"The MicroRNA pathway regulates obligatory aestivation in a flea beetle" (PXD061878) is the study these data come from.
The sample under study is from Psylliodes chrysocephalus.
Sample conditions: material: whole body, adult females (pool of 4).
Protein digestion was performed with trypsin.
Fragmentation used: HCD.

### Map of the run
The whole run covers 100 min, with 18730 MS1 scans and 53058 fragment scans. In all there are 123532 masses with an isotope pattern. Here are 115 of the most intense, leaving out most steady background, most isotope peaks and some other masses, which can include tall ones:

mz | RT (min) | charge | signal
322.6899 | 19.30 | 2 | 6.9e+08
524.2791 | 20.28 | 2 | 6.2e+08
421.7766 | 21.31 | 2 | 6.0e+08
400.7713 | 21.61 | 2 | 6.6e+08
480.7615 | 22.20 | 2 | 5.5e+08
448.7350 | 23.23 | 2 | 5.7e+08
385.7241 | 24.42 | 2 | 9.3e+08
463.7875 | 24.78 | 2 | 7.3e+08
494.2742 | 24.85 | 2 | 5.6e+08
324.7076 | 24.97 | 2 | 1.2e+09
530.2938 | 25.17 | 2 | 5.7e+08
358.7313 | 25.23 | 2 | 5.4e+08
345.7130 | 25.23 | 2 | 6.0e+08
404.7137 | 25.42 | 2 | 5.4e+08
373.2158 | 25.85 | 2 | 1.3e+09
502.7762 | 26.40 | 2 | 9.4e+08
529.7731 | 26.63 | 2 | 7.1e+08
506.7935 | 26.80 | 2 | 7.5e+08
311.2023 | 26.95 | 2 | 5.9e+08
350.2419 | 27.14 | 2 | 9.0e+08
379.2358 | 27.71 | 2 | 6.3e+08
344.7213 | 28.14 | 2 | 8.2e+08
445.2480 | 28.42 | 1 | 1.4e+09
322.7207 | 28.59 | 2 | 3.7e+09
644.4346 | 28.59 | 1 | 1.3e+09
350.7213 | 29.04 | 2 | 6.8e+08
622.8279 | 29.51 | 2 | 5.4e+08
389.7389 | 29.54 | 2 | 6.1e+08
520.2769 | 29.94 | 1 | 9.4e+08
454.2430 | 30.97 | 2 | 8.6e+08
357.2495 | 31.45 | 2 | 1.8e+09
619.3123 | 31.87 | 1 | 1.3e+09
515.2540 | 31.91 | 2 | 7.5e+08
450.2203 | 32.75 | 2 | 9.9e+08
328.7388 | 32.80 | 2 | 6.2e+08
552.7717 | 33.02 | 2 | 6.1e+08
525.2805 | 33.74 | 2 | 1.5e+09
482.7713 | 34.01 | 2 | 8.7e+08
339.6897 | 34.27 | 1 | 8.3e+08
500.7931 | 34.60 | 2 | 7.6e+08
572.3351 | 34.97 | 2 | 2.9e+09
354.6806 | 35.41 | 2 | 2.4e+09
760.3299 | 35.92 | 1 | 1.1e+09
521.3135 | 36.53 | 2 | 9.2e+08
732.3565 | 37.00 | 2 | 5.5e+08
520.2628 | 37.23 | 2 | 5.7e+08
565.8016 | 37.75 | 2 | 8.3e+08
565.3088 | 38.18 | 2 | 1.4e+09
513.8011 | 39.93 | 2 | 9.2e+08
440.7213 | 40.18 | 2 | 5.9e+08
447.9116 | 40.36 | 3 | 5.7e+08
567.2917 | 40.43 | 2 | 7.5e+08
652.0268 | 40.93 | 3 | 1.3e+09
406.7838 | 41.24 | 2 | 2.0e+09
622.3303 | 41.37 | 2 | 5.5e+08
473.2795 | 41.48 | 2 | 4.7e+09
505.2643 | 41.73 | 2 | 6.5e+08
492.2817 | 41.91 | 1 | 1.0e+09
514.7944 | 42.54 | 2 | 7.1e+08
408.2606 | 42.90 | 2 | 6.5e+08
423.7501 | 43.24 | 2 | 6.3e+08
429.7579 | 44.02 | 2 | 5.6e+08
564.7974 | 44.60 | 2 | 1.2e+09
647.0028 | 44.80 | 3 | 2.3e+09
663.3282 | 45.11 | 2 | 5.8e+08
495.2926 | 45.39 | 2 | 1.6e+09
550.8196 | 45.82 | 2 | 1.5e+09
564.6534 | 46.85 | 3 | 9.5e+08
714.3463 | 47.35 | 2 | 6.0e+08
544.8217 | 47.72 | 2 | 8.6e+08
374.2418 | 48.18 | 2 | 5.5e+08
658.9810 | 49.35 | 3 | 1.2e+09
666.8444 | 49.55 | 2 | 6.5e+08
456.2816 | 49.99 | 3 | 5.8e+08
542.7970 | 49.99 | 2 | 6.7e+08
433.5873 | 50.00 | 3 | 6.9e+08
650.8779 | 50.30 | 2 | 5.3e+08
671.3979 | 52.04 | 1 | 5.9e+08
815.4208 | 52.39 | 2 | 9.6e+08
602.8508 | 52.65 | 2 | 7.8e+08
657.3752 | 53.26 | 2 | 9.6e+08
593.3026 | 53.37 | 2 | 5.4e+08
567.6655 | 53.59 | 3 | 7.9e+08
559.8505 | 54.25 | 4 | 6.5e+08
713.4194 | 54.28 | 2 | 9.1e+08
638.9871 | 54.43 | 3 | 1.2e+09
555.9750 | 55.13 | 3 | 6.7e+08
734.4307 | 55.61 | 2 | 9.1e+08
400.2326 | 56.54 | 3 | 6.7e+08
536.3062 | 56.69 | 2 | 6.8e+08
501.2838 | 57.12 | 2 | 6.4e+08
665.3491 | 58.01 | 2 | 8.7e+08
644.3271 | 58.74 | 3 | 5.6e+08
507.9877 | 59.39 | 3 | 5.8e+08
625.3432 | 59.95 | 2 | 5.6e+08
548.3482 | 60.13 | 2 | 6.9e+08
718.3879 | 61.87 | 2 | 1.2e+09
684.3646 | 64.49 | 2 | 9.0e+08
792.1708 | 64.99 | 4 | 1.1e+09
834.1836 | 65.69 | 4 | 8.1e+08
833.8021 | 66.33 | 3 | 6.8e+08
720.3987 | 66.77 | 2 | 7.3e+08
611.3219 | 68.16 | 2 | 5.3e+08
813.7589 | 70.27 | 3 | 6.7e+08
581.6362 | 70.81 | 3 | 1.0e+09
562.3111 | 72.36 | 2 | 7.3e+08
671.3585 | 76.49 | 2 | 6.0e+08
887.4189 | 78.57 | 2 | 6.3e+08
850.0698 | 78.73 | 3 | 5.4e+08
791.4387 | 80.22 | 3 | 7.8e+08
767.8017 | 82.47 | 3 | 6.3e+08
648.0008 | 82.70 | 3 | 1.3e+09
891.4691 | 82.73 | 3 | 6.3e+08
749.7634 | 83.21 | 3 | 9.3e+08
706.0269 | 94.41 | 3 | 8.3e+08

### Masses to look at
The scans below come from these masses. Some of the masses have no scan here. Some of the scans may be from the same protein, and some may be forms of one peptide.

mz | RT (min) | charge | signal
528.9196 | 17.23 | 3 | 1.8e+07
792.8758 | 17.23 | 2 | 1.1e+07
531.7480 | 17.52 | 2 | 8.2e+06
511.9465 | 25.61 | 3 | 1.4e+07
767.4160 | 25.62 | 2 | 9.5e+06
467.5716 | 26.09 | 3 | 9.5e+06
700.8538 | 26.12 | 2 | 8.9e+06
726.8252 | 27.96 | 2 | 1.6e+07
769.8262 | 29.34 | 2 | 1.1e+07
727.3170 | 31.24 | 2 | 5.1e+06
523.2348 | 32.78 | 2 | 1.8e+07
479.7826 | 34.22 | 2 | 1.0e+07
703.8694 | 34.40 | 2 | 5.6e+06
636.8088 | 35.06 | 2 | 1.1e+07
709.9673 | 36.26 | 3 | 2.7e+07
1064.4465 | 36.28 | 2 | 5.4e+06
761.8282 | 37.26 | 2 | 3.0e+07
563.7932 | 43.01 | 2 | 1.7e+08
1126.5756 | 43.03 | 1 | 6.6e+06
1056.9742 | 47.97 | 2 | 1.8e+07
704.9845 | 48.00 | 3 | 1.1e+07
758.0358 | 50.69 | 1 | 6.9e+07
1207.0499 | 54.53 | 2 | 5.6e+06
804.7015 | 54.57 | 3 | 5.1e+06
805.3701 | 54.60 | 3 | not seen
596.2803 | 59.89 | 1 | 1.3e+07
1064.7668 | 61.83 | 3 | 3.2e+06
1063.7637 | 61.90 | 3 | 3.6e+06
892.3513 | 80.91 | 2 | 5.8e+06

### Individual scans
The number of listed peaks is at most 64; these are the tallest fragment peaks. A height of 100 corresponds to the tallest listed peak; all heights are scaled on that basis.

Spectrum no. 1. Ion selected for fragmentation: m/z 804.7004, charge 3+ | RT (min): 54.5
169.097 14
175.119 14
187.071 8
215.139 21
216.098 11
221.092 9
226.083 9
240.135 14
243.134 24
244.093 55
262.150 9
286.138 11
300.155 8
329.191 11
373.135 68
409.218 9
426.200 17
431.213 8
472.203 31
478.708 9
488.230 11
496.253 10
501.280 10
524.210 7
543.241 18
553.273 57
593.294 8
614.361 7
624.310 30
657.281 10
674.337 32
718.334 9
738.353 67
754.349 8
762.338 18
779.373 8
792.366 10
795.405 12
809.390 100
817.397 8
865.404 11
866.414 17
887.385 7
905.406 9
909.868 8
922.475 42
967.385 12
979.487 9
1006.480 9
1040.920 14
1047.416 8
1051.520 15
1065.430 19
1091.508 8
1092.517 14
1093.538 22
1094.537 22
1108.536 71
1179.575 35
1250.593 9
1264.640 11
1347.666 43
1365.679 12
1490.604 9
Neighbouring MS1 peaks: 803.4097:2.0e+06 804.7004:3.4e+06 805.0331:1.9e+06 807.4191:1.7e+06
Candidates, best first:
* NEEVAGGFTC(cam)PAAGEIANAGSFSR (confident, 99%)
Protein: a variant or close relative of Chitin-binding type-2 domain-containing protein (PSYICH_LOCUS14834, A0A9P0GFN5)
Peak identities: 175.119 = y1 | 262.150 = y2 | 409.218 = y3 | 496.253 = y4 | 553.273 = y5 | 624.310 = y6 | 738.353 = y7 | 809.390 = y8 | 922.475 = y9 | 1051.520 = y10 | 1108.536 = y11 | 1179.575 = y12 | 1347.666 = y14 | 674.337 = y14++ | 754.349 = y15++ | 244.093 = b2 | 373.135 = b3 | 472.203 = b4 | 543.241 = b5 | 657.281 = b7 | 905.406 = b9 | 1065.430 = b10 | 792.366 = y8-NH3 | 1091.508 = y11-NH3 | 226.083 = b2-H2O | 887.385 = b9-H2O | 1047.416 = b10-H2O | 216.098 = a2 | 169.097 = PA internal | 187.071 = GE internal | 215.139 = EI-CO internal | 240.135 = PAA internal | 243.134 = EI internal | 300.155 = EVA internal | 426.200 = PAAGE internal

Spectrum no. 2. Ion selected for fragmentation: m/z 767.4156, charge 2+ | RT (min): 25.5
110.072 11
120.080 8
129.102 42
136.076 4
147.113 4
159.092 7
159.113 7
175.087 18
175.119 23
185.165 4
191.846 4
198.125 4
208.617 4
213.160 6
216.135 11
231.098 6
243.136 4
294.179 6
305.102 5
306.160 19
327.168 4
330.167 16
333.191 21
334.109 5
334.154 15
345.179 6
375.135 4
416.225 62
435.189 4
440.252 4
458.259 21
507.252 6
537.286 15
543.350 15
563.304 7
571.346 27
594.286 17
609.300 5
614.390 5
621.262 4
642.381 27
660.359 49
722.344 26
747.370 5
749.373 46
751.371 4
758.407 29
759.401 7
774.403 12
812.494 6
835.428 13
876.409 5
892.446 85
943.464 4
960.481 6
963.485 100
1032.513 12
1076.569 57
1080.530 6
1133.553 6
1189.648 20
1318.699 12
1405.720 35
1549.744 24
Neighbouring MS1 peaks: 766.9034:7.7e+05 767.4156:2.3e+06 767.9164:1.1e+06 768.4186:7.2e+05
Candidates, best first:
* KSELLAGLQSSGSTR (confident, 99%)
Protein: Chitin-binding type-2 domain-containing protein (PSYICH_LOCUS14834, A0A9P0GFN5)
Peak identities: 175.119 = y1 | 507.252 = y5 | 594.286 = y6 | 722.344 = y7 | 835.428 = y8 | 892.446 = y9 | 963.485 = y10 | 1076.569 = y11 | 1189.648 = y12 | 1318.699 = y13 | 1405.720 = y14 | 216.135 = b2 | 345.179 = b3 | 458.259 = b4 | 571.346 = b5 | 642.381 = b6 | 812.494 = b8 | 198.125 = b2-H2O | 327.168 = b3-H2O | 440.252 = b4-H2O | 543.350 = a5 | 614.390 = a6 | 758.407 = parent-H2O++ | 243.136 = EL internal | 330.167 = SEL internal

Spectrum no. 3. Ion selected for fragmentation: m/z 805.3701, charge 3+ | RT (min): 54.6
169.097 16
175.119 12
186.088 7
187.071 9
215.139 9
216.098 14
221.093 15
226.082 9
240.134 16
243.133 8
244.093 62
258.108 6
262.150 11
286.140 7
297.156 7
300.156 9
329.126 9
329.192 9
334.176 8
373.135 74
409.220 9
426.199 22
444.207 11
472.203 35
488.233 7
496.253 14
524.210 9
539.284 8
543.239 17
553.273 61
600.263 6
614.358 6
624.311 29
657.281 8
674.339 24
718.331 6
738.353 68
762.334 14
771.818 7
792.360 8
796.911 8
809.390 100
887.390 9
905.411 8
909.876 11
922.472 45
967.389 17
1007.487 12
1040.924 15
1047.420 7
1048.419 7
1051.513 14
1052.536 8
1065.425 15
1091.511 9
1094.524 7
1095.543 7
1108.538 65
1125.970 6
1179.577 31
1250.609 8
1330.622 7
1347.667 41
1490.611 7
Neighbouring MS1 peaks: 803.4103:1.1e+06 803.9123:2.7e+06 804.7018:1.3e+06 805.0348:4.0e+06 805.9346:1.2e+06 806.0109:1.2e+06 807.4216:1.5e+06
Candidates, best first:
* NEEVAGGFTC(cam)PAAGEIANAGSFSR via the M+2 peak (confident, 99%)
Protein: a variant or close relative of Chitin-binding type-2 domain-containing protein (PSYICH_LOCUS14834, A0A9P0GFN5)
Peak identities: 175.119 = y1 | 262.150 = y2 | 409.220 = y3 | 496.253 = y4 | 553.273 = y5 | 624.311 = y6 | 738.353 = y7 | 809.390 = y8 | 922.472 = y9 | 1051.513 = y10 | 1108.538 = y11 | 1179.577 = y12 | 1250.609 = y13 | 1347.667 = y14 | 674.339 = y14++ | 244.093 = b2 | 373.135 = b3 | 472.203 = b4 | 543.239 = b5 | 600.263 = b6 | 657.281 = b7 | 1065.425 = b10 | 1490.611 = b15 | 792.360 = y8-NH3 | 1091.511 = y11-NH3 | 226.082 = b2-H2O | 887.390 = b9-H2O | 1047.420 = b10-H2O | 216.098 = a2 | 444.207 = a4 | 169.097 = PA internal | 186.088 = AN internal | 187.071 = GE internal | 215.139 = EI-CO internal | 240.134 = PAA internal | 243.133 = EI internal | 258.108 = AGE internal | 297.156 = PAAG internal | 300.156 = EVA internal | 329.126 = C(cam)PA internal | 426.199 = PAAGE internal | 539.284 = PAAGEI internal | 1048.419 = b10-H2O iso1

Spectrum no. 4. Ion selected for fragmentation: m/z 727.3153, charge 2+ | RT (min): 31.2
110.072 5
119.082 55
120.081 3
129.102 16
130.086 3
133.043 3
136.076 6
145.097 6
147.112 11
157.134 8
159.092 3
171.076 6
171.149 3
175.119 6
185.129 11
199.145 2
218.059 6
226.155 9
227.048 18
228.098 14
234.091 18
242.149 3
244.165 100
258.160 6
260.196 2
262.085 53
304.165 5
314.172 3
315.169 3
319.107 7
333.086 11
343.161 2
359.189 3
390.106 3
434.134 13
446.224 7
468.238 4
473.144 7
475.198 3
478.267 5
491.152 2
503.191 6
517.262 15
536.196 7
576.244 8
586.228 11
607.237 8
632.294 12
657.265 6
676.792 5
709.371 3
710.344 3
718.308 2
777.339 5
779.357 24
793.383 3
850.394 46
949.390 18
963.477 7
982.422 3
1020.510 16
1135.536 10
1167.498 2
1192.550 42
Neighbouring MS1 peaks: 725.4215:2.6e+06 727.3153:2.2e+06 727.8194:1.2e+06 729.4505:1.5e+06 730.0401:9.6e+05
Candidates, best first:
* TC(cam)GN(deam)GLAFDASDPK (confident, 99%)
Protein: Chitin-binding type-2 domain-containing protein (PSYICH_LOCUS14834, A0A9P0GFN5)
Peak identities: 147.112 = y1 | 244.165 = y2 | 359.189 = y3 | 446.224 = y4 | 517.262 = y5 | 632.294 = y6 | 779.357 = y7 | 850.394 = y8 | 963.477 = y9 | 1135.536 = y11 | 1192.550 = y12 | 676.792 = y13++ | 262.085 = b2 | 319.107 = b3 | 434.134 = b4 | 491.152 = b5 | 129.102 = y1-H2O | 130.086 = y1-NH3 | 226.155 = y2-H2O | 473.144 = b5-H2O | 586.228 = b6-H2O | 657.265 = b7-H2O | 234.091 = a2 | 718.308 = parent-H2O++ | 157.134 = LA-CO internal | 185.129 = LA internal | 218.059 = C(cam)G internal | 242.149 = GLA internal | 333.086 = C(cam)GN(deam) internal | 343.161 = GN(deam)GL internal | 390.106 = C(cam)GN(deam)G internal | 120.081 = imm. F | 133.043 = imm. C(cam)

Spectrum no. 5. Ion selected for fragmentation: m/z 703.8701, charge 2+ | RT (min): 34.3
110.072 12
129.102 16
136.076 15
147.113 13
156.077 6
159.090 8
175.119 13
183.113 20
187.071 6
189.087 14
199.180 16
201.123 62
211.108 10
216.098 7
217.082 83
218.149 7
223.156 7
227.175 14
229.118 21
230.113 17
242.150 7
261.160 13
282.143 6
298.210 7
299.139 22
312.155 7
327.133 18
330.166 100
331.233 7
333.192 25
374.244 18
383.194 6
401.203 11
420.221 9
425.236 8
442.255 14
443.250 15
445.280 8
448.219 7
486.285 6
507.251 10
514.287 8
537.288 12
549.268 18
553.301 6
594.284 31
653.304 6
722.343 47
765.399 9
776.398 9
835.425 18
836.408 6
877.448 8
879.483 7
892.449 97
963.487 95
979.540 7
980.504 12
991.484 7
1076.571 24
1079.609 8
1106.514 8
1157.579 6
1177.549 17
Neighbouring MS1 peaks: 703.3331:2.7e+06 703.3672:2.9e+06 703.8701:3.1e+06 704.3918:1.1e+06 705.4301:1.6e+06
Candidates, best first:
* SELLAGLQSSGSTR via the M+1 peak (confident, 99%)
Protein: Chitin-binding type-2 domain-containing protein (PSYICH_LOCUS14834, A0A9P0GFN5)
Peak identities: 175.119 = y1 | 420.221 = y4 | 507.251 = y5 | 594.284 = y6 | 722.343 = y7 | 835.425 = y8 | 892.449 = y9 | 963.487 = y10 | 1076.571 = y11 | 217.082 = b2 | 330.166 = b3 | 443.250 = b4 | 514.287 = b5 | 312.155 = b3-H2O | 425.236 = b4-H2O | 553.301 = b6-H2O | 189.087 = a2 | 199.180 = LL-CO internal | 216.098 = QS internal | 227.175 = LL internal | 242.150 = LQ internal | 298.210 = LLA internal

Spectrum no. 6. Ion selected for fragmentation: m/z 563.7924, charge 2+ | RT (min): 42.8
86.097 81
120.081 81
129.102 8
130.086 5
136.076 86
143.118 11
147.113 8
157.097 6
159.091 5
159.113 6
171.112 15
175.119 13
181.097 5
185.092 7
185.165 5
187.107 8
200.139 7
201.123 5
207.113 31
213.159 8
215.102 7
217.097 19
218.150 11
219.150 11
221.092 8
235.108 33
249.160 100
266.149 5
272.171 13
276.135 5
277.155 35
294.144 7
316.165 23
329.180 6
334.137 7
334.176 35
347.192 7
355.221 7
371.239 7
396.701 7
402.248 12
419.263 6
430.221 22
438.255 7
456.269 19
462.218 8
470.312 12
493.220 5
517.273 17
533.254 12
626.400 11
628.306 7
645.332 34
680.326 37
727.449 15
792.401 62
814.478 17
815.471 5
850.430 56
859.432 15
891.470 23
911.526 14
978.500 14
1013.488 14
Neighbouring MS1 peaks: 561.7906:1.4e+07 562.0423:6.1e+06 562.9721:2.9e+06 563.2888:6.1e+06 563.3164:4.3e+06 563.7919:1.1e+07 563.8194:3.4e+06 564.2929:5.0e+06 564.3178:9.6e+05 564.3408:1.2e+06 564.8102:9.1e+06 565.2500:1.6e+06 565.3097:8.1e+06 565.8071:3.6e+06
Candidates, best first:
* LYGIFADEAK (confident, 99%)
Protein: Chitin-binding type-2 domain-containing protein (PSYICH_LOCUS14834, A0A9P0GFN5)
Peak identities: 147.113 = y1 | 218.150 = y2 | 347.192 = y3 | 462.218 = y4 | 533.254 = y5 | 680.326 = y6 | 850.430 = y8 | 1013.488 = y9 | 277.155 = b2 | 334.176 = b3 | 129.102 = y1-H2O | 130.086 = y1-NH3 | 200.139 = y2-H2O | 201.123 = y2-NH3 | 329.180 = y3-H2O | 316.165 = b3-H2O | 249.160 = a2 | 143.118 = GI-CO internal | 171.112 = GI internal | 221.092 = YG internal | 334.137 = FAD internal | 86.097 = imm. L/I | 120.081 = imm. F | 136.076 = imm. Y

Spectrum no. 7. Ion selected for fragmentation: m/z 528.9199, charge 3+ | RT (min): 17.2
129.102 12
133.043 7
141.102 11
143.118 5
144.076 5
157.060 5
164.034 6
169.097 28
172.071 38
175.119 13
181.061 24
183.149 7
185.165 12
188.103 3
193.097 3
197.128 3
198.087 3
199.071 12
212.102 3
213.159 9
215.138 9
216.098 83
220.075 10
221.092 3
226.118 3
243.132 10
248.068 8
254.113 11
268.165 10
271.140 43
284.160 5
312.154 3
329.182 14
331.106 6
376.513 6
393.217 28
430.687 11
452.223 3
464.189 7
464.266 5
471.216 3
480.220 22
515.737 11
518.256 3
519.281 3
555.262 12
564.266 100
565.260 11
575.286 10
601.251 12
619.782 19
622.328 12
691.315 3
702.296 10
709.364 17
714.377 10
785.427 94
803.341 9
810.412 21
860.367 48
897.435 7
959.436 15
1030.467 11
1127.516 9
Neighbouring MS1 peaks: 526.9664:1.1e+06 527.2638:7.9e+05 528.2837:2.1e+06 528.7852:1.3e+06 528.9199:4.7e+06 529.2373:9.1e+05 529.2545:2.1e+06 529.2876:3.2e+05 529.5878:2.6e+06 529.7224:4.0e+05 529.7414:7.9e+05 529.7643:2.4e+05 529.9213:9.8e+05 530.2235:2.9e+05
Candidates, best first:
* SQLEPAVGTTHC(cam)ER (confident, 99%)
Protein: Chitin-binding type-2 domain-containing protein (PSYICH_LOCUS14834, A0A9P0GFN5)
Peak identities: 175.119 = y1 | 464.189 = y3 | 601.251 = y4 | 702.296 = y5 | 803.341 = y6 | 860.367 = y7 | 430.687 = y7++ | 959.436 = y8 | 480.220 = y8++ | 1030.467 = y9 | 515.737 = y9++ | 1127.516 = y10 | 564.266 = y10++ | 216.098 = b2 | 329.182 = b3 | 471.216 = y8-H2O++ | 555.262 = y10-H2O++ | 619.782 = y11-H2O++ | 198.087 = b2-H2O | 199.071 = b2-NH3 | 312.154 = b3-NH3 | 188.103 = a2 | 141.102 = PA-CO internal | 169.097 = PA internal | 215.138 = LE-CO internal | 243.132 = LE internal | 268.165 = PAV internal | 133.043 = imm. C(cam)

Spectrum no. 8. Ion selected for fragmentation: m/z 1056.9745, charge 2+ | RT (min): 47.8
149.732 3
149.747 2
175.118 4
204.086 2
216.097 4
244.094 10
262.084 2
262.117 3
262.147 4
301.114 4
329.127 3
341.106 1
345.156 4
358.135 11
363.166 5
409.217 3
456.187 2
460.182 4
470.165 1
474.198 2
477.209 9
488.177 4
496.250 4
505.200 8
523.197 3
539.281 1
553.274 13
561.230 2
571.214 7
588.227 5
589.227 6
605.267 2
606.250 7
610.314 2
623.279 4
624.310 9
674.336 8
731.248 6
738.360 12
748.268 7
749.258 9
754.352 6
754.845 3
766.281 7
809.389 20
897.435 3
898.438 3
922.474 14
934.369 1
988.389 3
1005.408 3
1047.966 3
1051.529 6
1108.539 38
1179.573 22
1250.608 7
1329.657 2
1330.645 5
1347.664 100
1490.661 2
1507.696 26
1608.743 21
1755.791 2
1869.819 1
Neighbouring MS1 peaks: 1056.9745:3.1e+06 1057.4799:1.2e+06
Candidates, best first:
* NEGGFTC(cam)PAAGEIANAGSFSR (confident, 99%)
Protein: Chitin-binding type-2 domain-containing protein (PSYICH_LOCUS14834, A0A9P0GFN5)
Peak identities: 175.118 = y1 | 262.147 = y2 | 409.217 = y3 | 496.250 = y4 | 553.274 = y5 | 624.310 = y6 | 738.360 = y7 | 809.389 = y8 | 922.474 = y9 | 1108.539 = y11 | 1179.573 = y12 | 1250.608 = y13 | 1347.664 = y14 | 674.336 = y14++ | 1507.696 = y15 | 754.352 = y15++ | 1608.743 = y16 | 1755.791 = y17 | 244.094 = b2 | 301.114 = b3 | 358.135 = b4 | 505.200 = b5 | 606.250 = b6 | 766.281 = b7 | 934.369 = b9 | 1005.408 = b10 | 1329.657 = y14-H2O | 1330.645 = y14-NH3 | 1490.661 = y15-NH3 | 341.106 = b4-NH3 | 488.177 = b5-NH3 | 589.227 = b6-NH3 | 748.268 = b7-H2O | 749.258 = b7-NH3 | 988.389 = b10-NH3 | 216.097 = a2 | 477.209 = a5 | 1047.966 = parent-H2O++ | 262.084 = TC(cam) internal | 262.117 = GGF internal | 329.127 = C(cam)PA internal | 363.166 = GGFT internal | 539.281 = PAAGEI internal

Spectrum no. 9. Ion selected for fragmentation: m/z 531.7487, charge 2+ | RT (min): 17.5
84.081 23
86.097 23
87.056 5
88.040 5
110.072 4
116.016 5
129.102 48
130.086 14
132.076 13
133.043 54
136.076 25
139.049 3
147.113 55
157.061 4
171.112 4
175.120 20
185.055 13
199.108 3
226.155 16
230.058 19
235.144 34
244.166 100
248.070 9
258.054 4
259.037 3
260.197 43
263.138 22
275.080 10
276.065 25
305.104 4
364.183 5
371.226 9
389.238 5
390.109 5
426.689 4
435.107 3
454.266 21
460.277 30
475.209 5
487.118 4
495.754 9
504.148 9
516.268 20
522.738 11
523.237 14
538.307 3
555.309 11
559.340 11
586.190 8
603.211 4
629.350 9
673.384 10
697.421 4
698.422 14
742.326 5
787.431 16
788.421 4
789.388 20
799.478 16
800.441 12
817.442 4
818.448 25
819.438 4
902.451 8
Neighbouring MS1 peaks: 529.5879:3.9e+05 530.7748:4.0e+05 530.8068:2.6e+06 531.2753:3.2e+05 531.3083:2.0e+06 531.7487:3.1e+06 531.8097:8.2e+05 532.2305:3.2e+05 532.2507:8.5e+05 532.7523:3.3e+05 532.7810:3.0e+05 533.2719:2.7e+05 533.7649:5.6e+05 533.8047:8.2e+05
Candidates, best first:
* C(cam)DNNVAELK (confident, 99%)
Protein: Chitin-binding type-2 domain-containing protein (PSYICH_LOCUS14834, A0A9P0GFN5)
Peak identities: 147.113 = y1 | 260.197 = y2 | 389.238 = y3 | 460.277 = y4 | 559.340 = y5 | 673.384 = y6 | 787.431 = y7 | 902.451 = y8 | 276.065 = b2 | 390.109 = b3 | 504.148 = b4 | 603.211 = b5 | 129.102 = y1-H2O | 130.086 = y1-NH3 | 371.226 = y3-H2O | 258.054 = b2-H2O | 487.118 = b4-NH3 | 586.190 = b5-NH3 | 133.043 = a1 | 248.070 = a2 | 522.738 = parent-H2O++ | 523.237 = parent-NH3++ | 84.081 = imm. K-NH3 | 86.097 = imm. L/I | 87.056 = imm. N | 88.040 = imm. D

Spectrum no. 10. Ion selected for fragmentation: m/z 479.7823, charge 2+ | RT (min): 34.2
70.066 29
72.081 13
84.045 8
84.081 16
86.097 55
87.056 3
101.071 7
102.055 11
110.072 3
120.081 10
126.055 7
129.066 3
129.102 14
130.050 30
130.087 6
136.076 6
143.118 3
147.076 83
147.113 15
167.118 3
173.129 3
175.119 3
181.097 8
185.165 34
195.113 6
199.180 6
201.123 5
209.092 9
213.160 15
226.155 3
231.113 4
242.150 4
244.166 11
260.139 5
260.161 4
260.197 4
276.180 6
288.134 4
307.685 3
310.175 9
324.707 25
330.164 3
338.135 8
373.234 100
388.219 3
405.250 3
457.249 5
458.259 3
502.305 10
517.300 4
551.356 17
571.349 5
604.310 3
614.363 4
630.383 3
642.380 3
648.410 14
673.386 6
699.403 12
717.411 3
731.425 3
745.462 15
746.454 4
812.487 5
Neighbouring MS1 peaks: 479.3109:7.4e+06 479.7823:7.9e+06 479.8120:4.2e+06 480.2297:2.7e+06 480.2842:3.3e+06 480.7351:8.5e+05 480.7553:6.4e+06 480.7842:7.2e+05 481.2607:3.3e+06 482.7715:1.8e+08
Relative to scan 2, this peptide measures about 575.27 Da lighter. The peaks in common include that scan's b4, b5, b6 and b8. Shifted by that mass: scan 2's y7 to 147.076 (y1 here), y8 to 260.161 (y2 here), y10 to 388.219 (y4 here).
Candidates, best first:
* KSELLAGLQ (confident, 98%)
Protein: Chitin-binding type-2 domain-containing protein (PSYICH_LOCUS14834, A0A9P0GFN5)
Peak identities: 147.076 = y1 | 260.161 = y2 | 388.219 = y4 | 458.259 = b4 | 571.349 = b5 | 642.380 = b6 | 699.403 = b7 | 812.487 = b8 | 129.066 = y1-H2O | 130.050 = y1-NH3 | 242.150 = y2-H2O | 330.164 = SEL internal | 84.045 = imm. E-H2O | 84.081 = imm. K-NH3 | 86.097 = imm. L/I | 101.071 = imm. Q | 102.055 = imm. E

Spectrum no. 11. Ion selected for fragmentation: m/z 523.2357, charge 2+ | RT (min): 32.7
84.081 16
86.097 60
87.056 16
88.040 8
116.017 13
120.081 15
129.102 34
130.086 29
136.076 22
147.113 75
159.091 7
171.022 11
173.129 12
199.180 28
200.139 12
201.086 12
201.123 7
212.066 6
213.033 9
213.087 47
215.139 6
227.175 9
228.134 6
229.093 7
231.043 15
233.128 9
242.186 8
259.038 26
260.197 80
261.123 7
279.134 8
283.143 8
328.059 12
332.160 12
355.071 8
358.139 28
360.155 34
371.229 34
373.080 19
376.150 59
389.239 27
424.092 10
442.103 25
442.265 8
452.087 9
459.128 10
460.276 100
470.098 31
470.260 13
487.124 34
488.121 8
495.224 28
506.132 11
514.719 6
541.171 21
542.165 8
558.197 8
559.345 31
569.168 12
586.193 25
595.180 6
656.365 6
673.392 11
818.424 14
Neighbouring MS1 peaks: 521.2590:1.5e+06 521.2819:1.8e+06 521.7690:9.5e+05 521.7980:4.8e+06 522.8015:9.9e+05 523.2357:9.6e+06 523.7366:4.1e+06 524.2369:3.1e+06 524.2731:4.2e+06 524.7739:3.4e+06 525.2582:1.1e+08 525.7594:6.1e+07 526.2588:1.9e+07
Against scan 9, the neutral mass is about 17.03 Da lighter. The peaks in common include that scan's y1, y2, y3, y4, y5 and y6. Moved by the same mass: that scan's b3 to 373.080, b4 to 487.124, b5 to 586.193.
Candidates, best first:
* C(cam)DN(-nh3)NVAELK (tentative, 60%)
Protein: Chitin-binding type-2 domain-containing protein (PSYICH_LOCUS14834, A0A9P0GFN5), if the peptide is right
Peak identities: 147.113 = y1 | 260.197 = y2 | 389.239 = y3 | 460.276 = y4 | 559.345 = y5 | 673.392 = y6 | 373.080 = b3 | 487.124 = b4 | 586.193 = b5 | 129.102 = y1-H2O | 130.086 = y1-NH3 | 242.186 = y2-H2O | 371.229 = y3-H2O | 442.265 = y4-H2O | 656.365 = y6-NH3 | 355.071 = b3-H2O | 470.098 = b4-NH3 | 569.168 = b5-NH3 | 459.128 = a4 | 558.197 = a5 | 514.719 = parent-NH3++ | 201.086 = AE internal | 212.066 = N(-nh3)N internal | 84.081 = imm. K-NH3 | 86.097 = imm. L/I | 87.056 = imm. N | 88.040 = imm. D

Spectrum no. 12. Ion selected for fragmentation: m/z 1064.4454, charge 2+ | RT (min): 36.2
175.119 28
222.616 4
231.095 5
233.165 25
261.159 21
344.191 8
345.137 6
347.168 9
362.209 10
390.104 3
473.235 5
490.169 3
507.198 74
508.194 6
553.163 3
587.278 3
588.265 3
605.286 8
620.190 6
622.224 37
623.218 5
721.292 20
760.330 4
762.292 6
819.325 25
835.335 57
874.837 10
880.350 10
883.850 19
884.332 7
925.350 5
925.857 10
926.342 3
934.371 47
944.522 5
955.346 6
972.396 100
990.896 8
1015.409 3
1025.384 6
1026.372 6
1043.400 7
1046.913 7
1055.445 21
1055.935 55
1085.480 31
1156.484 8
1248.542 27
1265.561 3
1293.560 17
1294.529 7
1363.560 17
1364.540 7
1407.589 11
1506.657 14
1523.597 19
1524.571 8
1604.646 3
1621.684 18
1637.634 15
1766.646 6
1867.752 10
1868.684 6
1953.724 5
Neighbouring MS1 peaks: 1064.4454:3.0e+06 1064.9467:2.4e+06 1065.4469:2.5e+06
Candidates, best first:
* FLTENC(cam)DYIHNVDC(cam)GDR (confident, 99%)
Protein: Chitin-binding type-2 domain-containing protein (PSYICH_LOCUS14834, A0A9P0GFN5)
Peak identities: 175.119 = y1 | 347.168 = y3 | 507.198 = y4 | 622.224 = y5 | 721.292 = y6 | 835.335 = y7 | 972.396 = y8 | 1085.480 = y9 | 1248.542 = y10 | 1363.560 = y11 | 1523.597 = y12 | 762.292 = y12++ | 1637.634 = y13 | 819.325 = y13++ | 883.850 = y14++ | 1867.752 = y15 | 934.371 = y15++ | 990.896 = y16++ | 261.159 = b2 | 362.209 = b3 | 605.286 = b5 | 880.350 = b7 | 1043.400 = b8 | 1156.484 = b9 | 1293.560 = b10 | 1407.589 = b11 | 1506.657 = b12 | 1621.684 = b13 | 490.169 = y4-NH3 | 874.837 = y14-H2O++ | 925.350 = y15-H2O++ | 925.857 = y15-NH3++ | 344.191 = b3-H2O | 473.235 = b4-H2O | 587.278 = b5-H2O | 588.265 = b5-NH3 | 1025.384 = b8-H2O | 1026.372 = b8-NH3 | 1604.646 = b13-NH3 | 233.165 = a2 | 1265.561 = a10 | 1055.445 = parent-H2O++ | 1055.935 = parent-NH3++ | 231.095 = TE internal

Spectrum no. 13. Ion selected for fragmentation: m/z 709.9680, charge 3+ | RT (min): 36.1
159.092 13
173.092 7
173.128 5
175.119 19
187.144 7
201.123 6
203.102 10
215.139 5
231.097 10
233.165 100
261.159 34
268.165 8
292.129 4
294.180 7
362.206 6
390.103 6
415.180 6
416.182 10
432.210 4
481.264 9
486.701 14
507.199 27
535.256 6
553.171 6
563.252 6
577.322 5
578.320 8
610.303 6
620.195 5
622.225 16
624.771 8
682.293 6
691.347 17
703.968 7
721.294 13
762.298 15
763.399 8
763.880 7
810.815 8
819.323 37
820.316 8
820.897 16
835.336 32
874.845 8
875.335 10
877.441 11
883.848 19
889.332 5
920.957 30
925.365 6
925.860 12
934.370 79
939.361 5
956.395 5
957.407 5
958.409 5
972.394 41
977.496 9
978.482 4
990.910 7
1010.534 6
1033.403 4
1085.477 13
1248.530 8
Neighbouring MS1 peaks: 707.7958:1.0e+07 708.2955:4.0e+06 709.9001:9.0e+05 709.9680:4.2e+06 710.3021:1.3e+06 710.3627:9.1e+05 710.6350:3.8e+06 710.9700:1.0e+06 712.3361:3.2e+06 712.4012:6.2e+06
Same neutral mass as scan 12, in a different charge state and at about the same time. Shared peaks include that scan's y8, y9, y10, y12++, y13++, y14++, y15++ and y16++.
Candidates, best first:
* FLTENC(cam)DYIHNVDC(cam)GDR (confident, 99%)
Protein: Chitin-binding type-2 domain-containing protein (PSYICH_LOCUS14834, A0A9P0GFN5)
Peak identities: 175.119 = y1 | 507.199 = y4 | 622.225 = y5 | 721.294 = y6 | 835.336 = y7 | 972.394 = y8 | 486.701 = y8++ | 1085.477 = y9 | 1248.530 = y10 | 624.771 = y10++ | 682.293 = y11++ | 762.298 = y12++ | 819.323 = y13++ | 883.848 = y14++ | 934.370 = y15++ | 990.910 = y16++ | 261.159 = b2 | 362.206 = b3 | 810.815 = y13-NH3++ | 874.845 = y14-H2O++ | 875.335 = y14-NH3++ | 925.365 = y15-H2O++ | 925.860 = y15-NH3++ | 233.165 = a2 | 703.968 = parent-H2O+++ | 187.144 = LT-CO internal | 203.102 = TE-CO internal | 215.139 = LT internal | 231.097 = TE internal | 553.171 = NC(cam)DY internal

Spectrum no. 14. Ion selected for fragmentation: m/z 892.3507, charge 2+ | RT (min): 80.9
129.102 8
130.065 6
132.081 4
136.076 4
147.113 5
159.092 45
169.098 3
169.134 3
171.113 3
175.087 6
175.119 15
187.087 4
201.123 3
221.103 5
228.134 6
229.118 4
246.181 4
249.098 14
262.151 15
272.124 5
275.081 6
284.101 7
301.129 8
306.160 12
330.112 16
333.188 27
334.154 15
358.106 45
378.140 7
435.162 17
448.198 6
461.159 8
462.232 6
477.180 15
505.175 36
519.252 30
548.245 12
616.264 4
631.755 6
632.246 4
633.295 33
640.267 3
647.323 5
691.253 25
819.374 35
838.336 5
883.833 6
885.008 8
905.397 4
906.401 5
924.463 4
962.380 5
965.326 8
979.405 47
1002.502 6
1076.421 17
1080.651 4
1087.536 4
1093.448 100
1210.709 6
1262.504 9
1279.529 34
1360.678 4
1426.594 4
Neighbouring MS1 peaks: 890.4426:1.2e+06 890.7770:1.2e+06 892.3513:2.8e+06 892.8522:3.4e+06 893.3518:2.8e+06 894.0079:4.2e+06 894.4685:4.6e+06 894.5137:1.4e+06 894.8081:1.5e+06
Candidates, best first:
* C(pyrocam)DVFWNC(cam)WNGEASR (leaning, 70%)
Protein: Chitin-binding type-2 domain-containing protein (PSYICH_LOCUS14834, A0A9P0GFN5), if the peptide is right
Peak identities: 175.119 = y1 | 262.151 = y2 | 333.188 = y3 | 462.232 = y4 | 519.252 = y5 | 633.295 = y6 | 819.374 = y7 | 979.405 = y8 | 1093.448 = y9 | 1279.529 = y10 | 640.267 = y10++ | 1426.594 = y11 | 358.106 = b3 | 505.175 = b4 | 691.253 = b5 | 965.326 = b7 | 616.264 = y6-NH3 | 962.380 = y8-NH3 | 1076.421 = y9-NH3 | 1262.504 = y10-NH3 | 631.755 = y10-NH3++ | 330.112 = a3 | 477.180 = a4 | 883.833 = parent-NH3++ | 275.081 = NC(cam) internal | 301.129 = WN internal | 306.160 = FW-CO internal | 334.154 = FW internal | 448.198 = FWN internal | 461.159 = WNC(cam) internal | 159.092 = imm. W

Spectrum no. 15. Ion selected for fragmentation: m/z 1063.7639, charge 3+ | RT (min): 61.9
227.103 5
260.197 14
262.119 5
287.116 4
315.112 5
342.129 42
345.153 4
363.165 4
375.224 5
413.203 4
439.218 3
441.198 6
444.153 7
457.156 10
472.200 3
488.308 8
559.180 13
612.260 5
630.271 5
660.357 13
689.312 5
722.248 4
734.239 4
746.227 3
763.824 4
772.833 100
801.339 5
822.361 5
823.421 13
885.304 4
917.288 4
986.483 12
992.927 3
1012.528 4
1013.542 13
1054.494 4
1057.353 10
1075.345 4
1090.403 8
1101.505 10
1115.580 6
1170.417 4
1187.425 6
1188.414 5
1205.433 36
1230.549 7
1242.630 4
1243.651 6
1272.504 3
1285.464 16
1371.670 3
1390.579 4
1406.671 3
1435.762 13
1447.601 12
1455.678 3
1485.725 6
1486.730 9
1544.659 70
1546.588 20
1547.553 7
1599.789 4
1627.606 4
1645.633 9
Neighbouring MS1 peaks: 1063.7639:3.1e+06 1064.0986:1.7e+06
Candidates, best first:
* IGDADGTGNC(cam)EDPEDVPGC(cam)EDYYGDLDLK (confident, 99%)
Protein: Chitin-binding type-2 domain-containing protein (PSYICH_LOCUS14834, A0A9P0GFN5)
Peak identities: 260.197 = y2 | 375.224 = y3 | 488.308 = y4 | 660.357 = y6 | 823.421 = y7 | 986.483 = y8 | 1101.505 = y9 | 1230.549 = y10 | 1390.579 = y11 | 1447.601 = y12 | 1544.659 = y13 | 772.833 = y13++ | 822.361 = y14++ | 992.927 = y17++ | 472.200 = b5 | 630.271 = b7 | 801.339 = b9 | 1090.403 = b11 | 1205.433 = b12 | 1645.633 = b16 | 763.824 = y13-H2O++ | 612.260 = b7-H2O | 1187.425 = b12-H2O | 1188.414 = b12-NH3 | 1285.464 = b13-NH3 | 1627.606 = b16-H2O | 227.103 = PE internal | 315.112 = PGC(cam) internal | 342.129 = EDP internal | 441.198 = PEDV internal | 444.153 = PGC(cam)E internal | 457.156 = DPED internal | 559.180 = PGC(cam)ED internal | 722.248 = PGC(cam)EDY internal

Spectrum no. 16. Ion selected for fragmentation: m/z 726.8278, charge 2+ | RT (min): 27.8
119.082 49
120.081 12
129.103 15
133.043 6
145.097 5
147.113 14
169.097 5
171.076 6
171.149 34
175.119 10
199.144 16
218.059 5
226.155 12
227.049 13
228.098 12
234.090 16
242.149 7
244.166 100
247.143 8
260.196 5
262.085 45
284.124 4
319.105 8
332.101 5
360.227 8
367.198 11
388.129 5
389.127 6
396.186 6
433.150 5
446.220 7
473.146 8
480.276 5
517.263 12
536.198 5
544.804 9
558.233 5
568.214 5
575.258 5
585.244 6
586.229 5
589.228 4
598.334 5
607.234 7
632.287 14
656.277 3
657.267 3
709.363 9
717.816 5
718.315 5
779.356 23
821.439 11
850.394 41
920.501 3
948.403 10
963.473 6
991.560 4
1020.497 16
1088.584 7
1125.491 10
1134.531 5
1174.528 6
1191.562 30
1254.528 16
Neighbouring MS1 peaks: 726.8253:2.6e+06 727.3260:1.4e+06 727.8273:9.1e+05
Relative to scan 4, the neutral mass is about 0.97 Da lighter. Recurring here: that scan's y1, y2, y4, y5, y6, y7, y8 and y9. Shifted by that mass: scan 4's b4 to 433.150, y12 to 1191.562.
Candidates, best first:
* TC(cam)GNGLAFDASDPK (confident, 99%)
Protein: Chitin-binding type-2 domain-containing protein (PSYICH_LOCUS14834, A0A9P0GFN5)
Peak identities: 147.113 = y1 | 244.166 = y2 | 446.220 = y4 | 517.263 = y5 | 632.287 = y6 | 779.356 = y7 | 850.394 = y8 | 963.473 = y9 | 1020.497 = y10 | 1134.531 = y11 | 1191.562 = y12 | 262.085 = b2 | 319.105 = b3 | 433.150 = b4 | 129.103 = y1-H2O | 226.155 = y2-H2O | 1174.528 = y12-NH3 | 473.146 = b5-NH3 | 585.244 = b6-H2O | 586.229 = b6-NH3 | 656.277 = b7-H2O | 657.267 = b7-NH3 | 234.090 = a2 | 717.816 = parent-H2O++ | 718.315 = parent-NH3++ | 218.059 = C(cam)G internal | 242.149 = GLA internal | 332.101 = C(cam)GN internal | 389.127 = DASD internal | 120.081 = imm. F | 133.043 = imm. C(cam)

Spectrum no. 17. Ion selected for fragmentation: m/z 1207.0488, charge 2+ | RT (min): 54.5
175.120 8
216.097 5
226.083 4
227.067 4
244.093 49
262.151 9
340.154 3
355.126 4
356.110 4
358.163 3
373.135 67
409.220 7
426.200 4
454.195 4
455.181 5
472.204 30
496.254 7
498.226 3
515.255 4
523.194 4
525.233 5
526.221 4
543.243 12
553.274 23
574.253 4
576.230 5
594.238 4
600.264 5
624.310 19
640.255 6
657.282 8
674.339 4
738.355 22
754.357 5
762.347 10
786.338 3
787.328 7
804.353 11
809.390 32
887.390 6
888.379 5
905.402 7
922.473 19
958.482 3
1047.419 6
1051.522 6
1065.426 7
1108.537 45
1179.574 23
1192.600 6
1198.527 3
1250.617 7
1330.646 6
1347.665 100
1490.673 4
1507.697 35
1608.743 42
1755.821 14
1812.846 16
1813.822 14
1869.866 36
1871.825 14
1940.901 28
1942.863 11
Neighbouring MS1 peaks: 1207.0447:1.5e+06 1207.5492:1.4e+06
Candidates, best first:
* NEEVAGGFTC(cam)PAAGEIANAGSFSR via the M+1 peak (confident, 99%)
Protein: a variant or close relative of Chitin-binding type-2 domain-containing protein (PSYICH_LOCUS14834, A0A9P0GFN5)
Peak identities: 175.120 = y1 | 262.151 = y2 | 409.220 = y3 | 496.254 = y4 | 553.274 = y5 | 624.310 = y6 | 738.355 = y7 | 809.390 = y8 | 922.473 = y9 | 1051.522 = y10 | 1108.537 = y11 | 1179.574 = y12 | 1250.617 = y13 | 1347.665 = y14 | 674.339 = y14++ | 1507.697 = y15 | 754.357 = y15++ | 1608.743 = y16 | 1755.821 = y17 | 1812.846 = y18 | 1869.866 = y19 | 1940.901 = y20 | 244.093 = b2 | 373.135 = b3 | 472.204 = b4 | 543.243 = b5 | 600.264 = b6 | 657.282 = b7 | 804.353 = b8 | 905.402 = b9 | 1065.426 = b10 | 1330.646 = y14-NH3 | 1490.673 = y15-NH3 | 226.083 = b2-H2O | 227.067 = b2-NH3 | 355.126 = b3-H2O | 356.110 = b3-NH3 | 454.195 = b4-H2O | 455.181 = b4-NH3 | 525.233 = b5-H2O | 526.221 = b5-NH3 | 640.255 = b7-NH3 | 786.338 = b8-H2O | 787.328 = b8-NH3 | 887.390 = b9-H2O | 888.379 = b9-NH3 | 1047.419 = b10-H2O | 216.097 = a2 | 358.163 = EEV internal | 426.200 = PAAGE internal

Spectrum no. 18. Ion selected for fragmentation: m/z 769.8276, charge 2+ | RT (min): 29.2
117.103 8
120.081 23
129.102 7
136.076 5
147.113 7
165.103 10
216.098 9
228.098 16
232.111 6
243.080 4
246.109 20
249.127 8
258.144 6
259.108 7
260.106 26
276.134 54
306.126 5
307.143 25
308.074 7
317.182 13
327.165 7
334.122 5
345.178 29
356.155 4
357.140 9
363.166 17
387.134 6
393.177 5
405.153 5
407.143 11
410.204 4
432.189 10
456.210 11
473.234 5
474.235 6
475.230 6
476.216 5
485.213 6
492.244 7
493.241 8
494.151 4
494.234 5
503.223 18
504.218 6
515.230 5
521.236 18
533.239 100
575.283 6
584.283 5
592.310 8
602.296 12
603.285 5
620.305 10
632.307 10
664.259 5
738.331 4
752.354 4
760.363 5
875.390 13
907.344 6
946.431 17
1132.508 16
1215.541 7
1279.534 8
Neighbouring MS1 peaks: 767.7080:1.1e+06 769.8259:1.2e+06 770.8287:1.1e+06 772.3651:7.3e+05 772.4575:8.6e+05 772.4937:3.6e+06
Candidates, best first:
* VC(cam)M(ox)WADQVPEC(cam)K (confident, 99%)
Protein: Chitin-binding type-2 domain-containing protein (PSYICH_LOCUS14834, A0A9P0GFN5)
Peak identities: 147.113 = y1 | 307.143 = y2 | 533.239 = y4 | 632.307 = y5 | 760.363 = y6 | 875.390 = y7 | 946.431 = y8 | 1132.508 = y9 | 1279.534 = y10 | 260.106 = b2 | 407.143 = b3 | 664.259 = b5 | 907.344 = b7 | 129.102 = y1-H2O | 515.230 = y4-H2O | 1215.541 = y10-CH4SO | 232.111 = a2 | 387.134 = PEC(cam) internal | 494.151 = C(cam)M(ox)W internal

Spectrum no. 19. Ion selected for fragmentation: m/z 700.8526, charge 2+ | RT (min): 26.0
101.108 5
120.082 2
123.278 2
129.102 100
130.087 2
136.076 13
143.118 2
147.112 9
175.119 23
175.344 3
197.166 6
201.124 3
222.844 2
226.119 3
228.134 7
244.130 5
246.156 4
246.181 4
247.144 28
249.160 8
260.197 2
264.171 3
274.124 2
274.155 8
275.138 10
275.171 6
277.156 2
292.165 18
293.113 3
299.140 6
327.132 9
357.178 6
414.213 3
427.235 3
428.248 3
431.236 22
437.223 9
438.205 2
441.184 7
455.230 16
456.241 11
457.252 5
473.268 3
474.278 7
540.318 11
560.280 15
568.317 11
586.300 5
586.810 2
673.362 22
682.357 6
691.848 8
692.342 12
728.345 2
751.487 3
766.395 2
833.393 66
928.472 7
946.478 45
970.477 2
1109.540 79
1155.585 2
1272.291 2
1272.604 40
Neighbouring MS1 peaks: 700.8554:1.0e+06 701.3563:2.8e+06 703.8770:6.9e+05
Candidates, best first:
* KYYIC(cam)LEGQAR (confident, 99%)
Protein: Chitin-binding type-2 domain-containing protein (PSYICH_LOCUS14834, A0A9P0GFN5)
Peak identities: 175.119 = y1 | 246.156 = y2 | 431.236 = y4 | 560.280 = y5 | 673.362 = y6 | 833.393 = y7 | 946.478 = y8 | 1109.540 = y9 | 1272.604 = y10 | 292.165 = b2 | 455.230 = b3 | 568.317 = b4 | 728.345 = b5 | 970.477 = b7 | 414.213 = y4-NH3 | 928.472 = y8-H2O | 274.155 = b2-H2O | 275.138 = b2-NH3 | 437.223 = b3-H2O | 438.205 = b3-NH3 | 101.108 = a1 | 264.171 = a2 | 427.235 = a3 | 540.318 = a4 | 691.848 = parent-H2O++ | 692.342 = parent-NH3++ | 249.160 = YI-CO internal | 274.124 = IC(cam) internal | 277.156 = YI internal | 299.140 = YY-CO internal | 327.132 = YY internal | 136.076 = imm. Y

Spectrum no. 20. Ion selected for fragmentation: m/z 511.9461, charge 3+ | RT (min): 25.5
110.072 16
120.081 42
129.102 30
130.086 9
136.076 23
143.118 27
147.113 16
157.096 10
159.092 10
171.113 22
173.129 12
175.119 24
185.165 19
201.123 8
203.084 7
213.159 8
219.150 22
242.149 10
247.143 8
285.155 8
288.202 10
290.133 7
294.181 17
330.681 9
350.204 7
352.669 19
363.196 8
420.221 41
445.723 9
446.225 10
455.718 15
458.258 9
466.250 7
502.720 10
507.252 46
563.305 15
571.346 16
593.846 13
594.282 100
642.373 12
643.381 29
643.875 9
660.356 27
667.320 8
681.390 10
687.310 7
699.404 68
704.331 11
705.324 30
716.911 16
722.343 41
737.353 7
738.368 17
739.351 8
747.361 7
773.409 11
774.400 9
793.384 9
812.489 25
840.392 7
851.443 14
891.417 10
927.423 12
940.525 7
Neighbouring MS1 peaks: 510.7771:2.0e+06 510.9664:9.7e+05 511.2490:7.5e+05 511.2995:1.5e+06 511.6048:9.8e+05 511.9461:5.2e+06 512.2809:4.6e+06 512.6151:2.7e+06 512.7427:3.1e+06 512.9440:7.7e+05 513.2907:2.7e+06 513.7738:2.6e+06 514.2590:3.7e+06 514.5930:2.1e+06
Same neutral mass as scan 2, at another charge and at about the same time. Shared peaks include scan 2's b4, b5, b6, b8, y1, y5, y6 and y7.
Candidates, best first:
* KSELLAGLQSSGSTR (confident, 99%)
Protein: Chitin-binding type-2 domain-containing protein (PSYICH_LOCUS14834, A0A9P0GFN5)
Peak identities: 175.119 = y1 | 363.196 = y3 | 420.221 = y4 | 507.252 = y5 | 594.282 = y6 | 722.343 = y7 | 458.258 = b4 | 571.346 = b5 | 642.373 = b6 | 699.404 = b7 | 350.204 = b7++ | 812.489 = b8 | 704.331 = y7-H2O | 705.324 = y7-NH3 | 352.669 = y7-H2O++ | 681.390 = b7-H2O | 143.118 = GL-CO internal | 171.113 = GL internal | 242.149 = LQ internal

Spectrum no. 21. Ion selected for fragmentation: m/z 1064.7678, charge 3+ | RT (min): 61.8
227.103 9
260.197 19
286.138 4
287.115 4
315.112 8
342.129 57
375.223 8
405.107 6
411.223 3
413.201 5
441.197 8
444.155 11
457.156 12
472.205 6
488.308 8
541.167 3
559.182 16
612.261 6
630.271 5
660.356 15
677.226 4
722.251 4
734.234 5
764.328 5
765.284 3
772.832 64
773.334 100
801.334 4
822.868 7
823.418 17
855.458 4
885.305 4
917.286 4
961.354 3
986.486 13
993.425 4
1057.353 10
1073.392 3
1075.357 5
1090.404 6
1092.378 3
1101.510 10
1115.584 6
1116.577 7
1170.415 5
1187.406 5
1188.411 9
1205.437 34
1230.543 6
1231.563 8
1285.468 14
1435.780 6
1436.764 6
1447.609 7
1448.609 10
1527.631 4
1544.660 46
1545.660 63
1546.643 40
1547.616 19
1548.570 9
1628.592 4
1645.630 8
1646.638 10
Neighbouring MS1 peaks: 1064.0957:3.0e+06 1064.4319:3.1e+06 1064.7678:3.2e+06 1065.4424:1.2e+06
Candidates, best first:
* IGDADGTGNC(cam)EDPEDVPGC(cam)EDYYGDLDLK via the M+3 peak (confident, 99%)
Protein: Chitin-binding type-2 domain-containing protein (PSYICH_LOCUS14834, A0A9P0GFN5)
Peak identities: 260.197 = y2 | 375.223 = y3 | 488.308 = y4 | 660.356 = y6 | 823.418 = y7 | 986.486 = y8 | 1101.510 = y9 | 1230.543 = y10 | 1447.609 = y12 | 1544.660 = y13 | 772.832 = y13++ | 286.138 = b3 | 472.205 = b5 | 630.271 = b7 | 801.334 = b9 | 961.354 = b10 | 1090.404 = b11 | 1205.437 = b12 | 1645.630 = b16 | 1527.631 = y13-NH3 | 764.328 = y13-NH3++ | 612.261 = b7-H2O | 1073.392 = b11-NH3 | 1188.411 = b12-NH3 | 1285.468 = b13-NH3 | 1628.592 = b16-NH3 | 227.103 = PE internal | 315.112 = PGC(cam) internal | 342.129 = EDP internal | 405.107 = C(cam)ED internal | 441.197 = PEDV internal | 444.155 = PGC(cam)E internal | 457.156 = DPED internal | 559.182 = PGC(cam)ED internal | 773.334 = y13++ iso1 | 1448.609 = y12 iso1 | 1545.660 = y13 iso1 | 1646.638 = b16 iso1

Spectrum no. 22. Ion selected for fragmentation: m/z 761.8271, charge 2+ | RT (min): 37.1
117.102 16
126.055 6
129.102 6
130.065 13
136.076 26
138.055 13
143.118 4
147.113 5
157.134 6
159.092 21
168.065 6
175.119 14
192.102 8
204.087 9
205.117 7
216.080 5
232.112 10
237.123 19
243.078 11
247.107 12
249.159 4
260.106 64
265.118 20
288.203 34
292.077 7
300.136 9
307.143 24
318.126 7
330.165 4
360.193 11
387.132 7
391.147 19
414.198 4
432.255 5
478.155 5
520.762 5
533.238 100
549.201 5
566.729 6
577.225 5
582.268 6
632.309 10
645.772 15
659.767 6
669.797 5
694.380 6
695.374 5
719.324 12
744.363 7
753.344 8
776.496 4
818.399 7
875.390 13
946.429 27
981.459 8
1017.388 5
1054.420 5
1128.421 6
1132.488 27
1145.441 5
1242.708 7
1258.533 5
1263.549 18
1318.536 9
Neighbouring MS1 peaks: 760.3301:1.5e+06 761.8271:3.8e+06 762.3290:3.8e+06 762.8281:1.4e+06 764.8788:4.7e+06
Against scan 18, the neutral mass is about 16.00 Da lighter. Recurring here: that scan's b2, y1, y2, y4, y5, y7 and y8. Moved by the same mass: scan 18's b3 to 391.147, y10 to 1263.549.
Candidates, best first:
* VC(cam)MWADQVPEC(cam)K (confident, 99%)
Protein: Chitin-binding type-2 domain-containing protein (PSYICH_LOCUS14834, A0A9P0GFN5)
Peak identities: 147.113 = y1 | 307.143 = y2 | 533.238 = y4 | 632.309 = y5 | 875.390 = y7 | 946.429 = y8 | 1263.549 = y10 | 260.106 = b2 | 391.147 = b3 | 577.225 = b4 | 129.102 = y1-H2O | 232.112 = a2 | 292.077 = C(cam)M internal | 318.126 = MW internal | 387.132 = PEC(cam) internal | 414.198 = ADQV internal | 478.155 = C(cam)MW internal | 159.092 = imm. W

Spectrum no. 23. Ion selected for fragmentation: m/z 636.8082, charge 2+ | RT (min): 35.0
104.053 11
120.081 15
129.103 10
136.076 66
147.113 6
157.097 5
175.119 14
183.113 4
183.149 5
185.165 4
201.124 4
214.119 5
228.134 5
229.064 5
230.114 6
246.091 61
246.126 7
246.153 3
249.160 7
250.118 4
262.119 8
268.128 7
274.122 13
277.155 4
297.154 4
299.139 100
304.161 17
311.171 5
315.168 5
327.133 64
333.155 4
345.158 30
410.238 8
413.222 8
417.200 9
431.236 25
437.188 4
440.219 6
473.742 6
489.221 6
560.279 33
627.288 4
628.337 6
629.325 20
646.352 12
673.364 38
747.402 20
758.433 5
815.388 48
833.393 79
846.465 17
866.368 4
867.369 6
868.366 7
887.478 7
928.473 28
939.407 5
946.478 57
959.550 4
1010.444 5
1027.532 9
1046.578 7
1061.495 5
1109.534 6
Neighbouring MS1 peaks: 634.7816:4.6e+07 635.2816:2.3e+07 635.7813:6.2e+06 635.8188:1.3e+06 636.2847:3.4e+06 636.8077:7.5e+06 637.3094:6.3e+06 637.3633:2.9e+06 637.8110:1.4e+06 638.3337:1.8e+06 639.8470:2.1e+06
Against scan 19, this peptide measures about 128.09 Da lighter. The peaks in common include scan 19's y1, y2, y4, y5, y6, y7, y8 and y9. Moved by the same mass: that scan's b3 to 327.133 (b2 here), b4 to 440.219 (b3 here).
Candidates, best first:
* YYIC(cam)LEGQAR (confident, 99%)
Protein: Chitin-binding type-2 domain-containing protein (PSYICH_LOCUS14834, A0A9P0GFN5)
Peak identities: 175.119 = y1 | 246.153 = y2 | 431.236 = y4 | 560.279 = y5 | 673.364 = y6 | 833.393 = y7 | 417.200 = y7++ | 946.478 = y8 | 473.742 = y8++ | 1109.534 = y9 | 327.133 = b2 | 440.219 = b3 | 815.388 = y7-H2O | 928.473 = y8-H2O | 299.139 = a2 | 246.126 = IC(cam)-CO internal | 249.160 = YI-CO internal | 274.122 = IC(cam) internal | 277.155 = YI internal | 437.188 = YIC(cam) internal | 136.076 = imm. Y
Probable second peptide in the scan: GAVSLVTGGASGLGK, charge 2, m/z 637.36; its peaks: 147.113 = y1 | 228.134 = b3 | 315.168 = b4 | 646.352 = y8 | 747.402 = y9 | 846.465 = y10 | 959.550 = y11 | 1046.578 = y12

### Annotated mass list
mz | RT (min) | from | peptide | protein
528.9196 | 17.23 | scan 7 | SQLEPAVGTTHC(cam)ER | Chitin-binding type-2 domain-containing protein (A0A9P0GFN5)
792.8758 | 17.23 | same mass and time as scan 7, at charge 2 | SQLEPAVGTTHC(cam)ER | Chitin-binding type-2 domain-containing protein (A0A9P0GFN5)
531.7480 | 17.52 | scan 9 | C(cam)DNNVAELK | Chitin-binding type-2 domain-containing protein (A0A9P0GFN5)
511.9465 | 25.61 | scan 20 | KSELLAGLQSSGSTR | Chitin-binding type-2 domain-containing protein (A0A9P0GFN5)
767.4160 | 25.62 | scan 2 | KSELLAGLQSSGSTR | Chitin-binding type-2 domain-containing protein (A0A9P0GFN5)
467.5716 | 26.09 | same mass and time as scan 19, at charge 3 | KYYIC(cam)LEGQAR | Chitin-binding type-2 domain-containing protein (A0A9P0GFN5)
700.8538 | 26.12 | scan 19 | KYYIC(cam)LEGQAR | Chitin-binding type-2 domain-containing protein (A0A9P0GFN5)
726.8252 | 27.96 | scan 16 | TC(cam)GNGLAFDASDPK | Chitin-binding type-2 domain-containing protein (A0A9P0GFN5)
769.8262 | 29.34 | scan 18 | VC(cam)M(ox)WADQVPEC(cam)K | Chitin-binding type-2 domain-containing protein (A0A9P0GFN5)
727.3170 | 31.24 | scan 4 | TC(cam)GN(deam)GLAFDASDPK | Chitin-binding type-2 domain-containing protein (A0A9P0GFN5)
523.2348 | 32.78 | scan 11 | C(cam)DN(-nh3)NVAELK (uncertain) | Chitin-binding type-2 domain-containing protein (A0A9P0GFN5), if the peptide is right
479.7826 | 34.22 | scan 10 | KSELLAGLQ | Chitin-binding type-2 domain-containing protein (A0A9P0GFN5)
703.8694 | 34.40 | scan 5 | SELLAGLQSSGSTR via the M+1 peak | Chitin-binding type-2 domain-containing protein (A0A9P0GFN5)
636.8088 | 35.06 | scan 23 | YYIC(cam)LEGQAR | Chitin-binding type-2 domain-containing protein (A0A9P0GFN5)
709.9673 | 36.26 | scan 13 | FLTENC(cam)DYIHNVDC(cam)GDR | Chitin-binding type-2 domain-containing protein (A0A9P0GFN5)
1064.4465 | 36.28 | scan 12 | FLTENC(cam)DYIHNVDC(cam)GDR | Chitin-binding type-2 domain-containing protein (A0A9P0GFN5)
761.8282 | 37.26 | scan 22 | VC(cam)MWADQVPEC(cam)K | Chitin-binding type-2 domain-containing protein (A0A9P0GFN5)
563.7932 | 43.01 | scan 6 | LYGIFADEAK | Chitin-binding type-2 domain-containing protein (A0A9P0GFN5)
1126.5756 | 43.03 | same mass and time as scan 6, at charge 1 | LYGIFADEAK | Chitin-binding type-2 domain-containing protein (A0A9P0GFN5)
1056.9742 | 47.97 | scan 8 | NEGGFTC(cam)PAAGEIANAGSFSR | Chitin-binding type-2 domain-containing protein (A0A9P0GFN5)
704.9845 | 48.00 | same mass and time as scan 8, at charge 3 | NEGGFTC(cam)PAAGEIANAGSFSR | Chitin-binding type-2 domain-containing protein (A0A9P0GFN5)
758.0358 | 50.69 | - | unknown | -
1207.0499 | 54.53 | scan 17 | NEEVAGGFTC(cam)PAAGEIANAGSFSR via the M+1 peak | a variant or close relative of Chitin-binding type-2 domain-containing protein (A0A9P0GFN5)
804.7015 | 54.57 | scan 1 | NEEVAGGFTC(cam)PAAGEIANAGSFSR | a variant or close relative of Chitin-binding type-2 domain-containing protein (A0A9P0GFN5)
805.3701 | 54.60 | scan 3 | NEEVAGGFTC(cam)PAAGEIANAGSFSR via the M+2 peak | a variant or close relative of Chitin-binding type-2 domain-containing protein (A0A9P0GFN5)
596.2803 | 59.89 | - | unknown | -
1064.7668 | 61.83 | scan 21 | IGDADGTGNC(cam)EDPEDVPGC(cam)EDYYGDLDLK via the M+3 peak | Chitin-binding type-2 domain-containing protein (A0A9P0GFN5)
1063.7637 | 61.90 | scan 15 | IGDADGTGNC(cam)EDPEDVPGC(cam)EDYYGDLDLK | Chitin-binding type-2 domain-containing protein (A0A9P0GFN5)
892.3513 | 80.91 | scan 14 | C(pyrocam)DVFWNC(cam)WNGEASR (uncertain) | Chitin-binding type-2 domain-containing protein (A0A9P0GFN5), if the peptide is right

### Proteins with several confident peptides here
- Scans 1, 2, 3, 4, 5, 6, 7, 8, 9, 10, 12, 13, 15, 16, 17, 18, 19, 20, 21, 22 and 23: 14 peptides of Chitin-binding type-2 domain-containing protein (PSYICH_LOCUS14834, A0A9P0GFN5) or of its close relatives. Scans 11 and 14 may belong here too.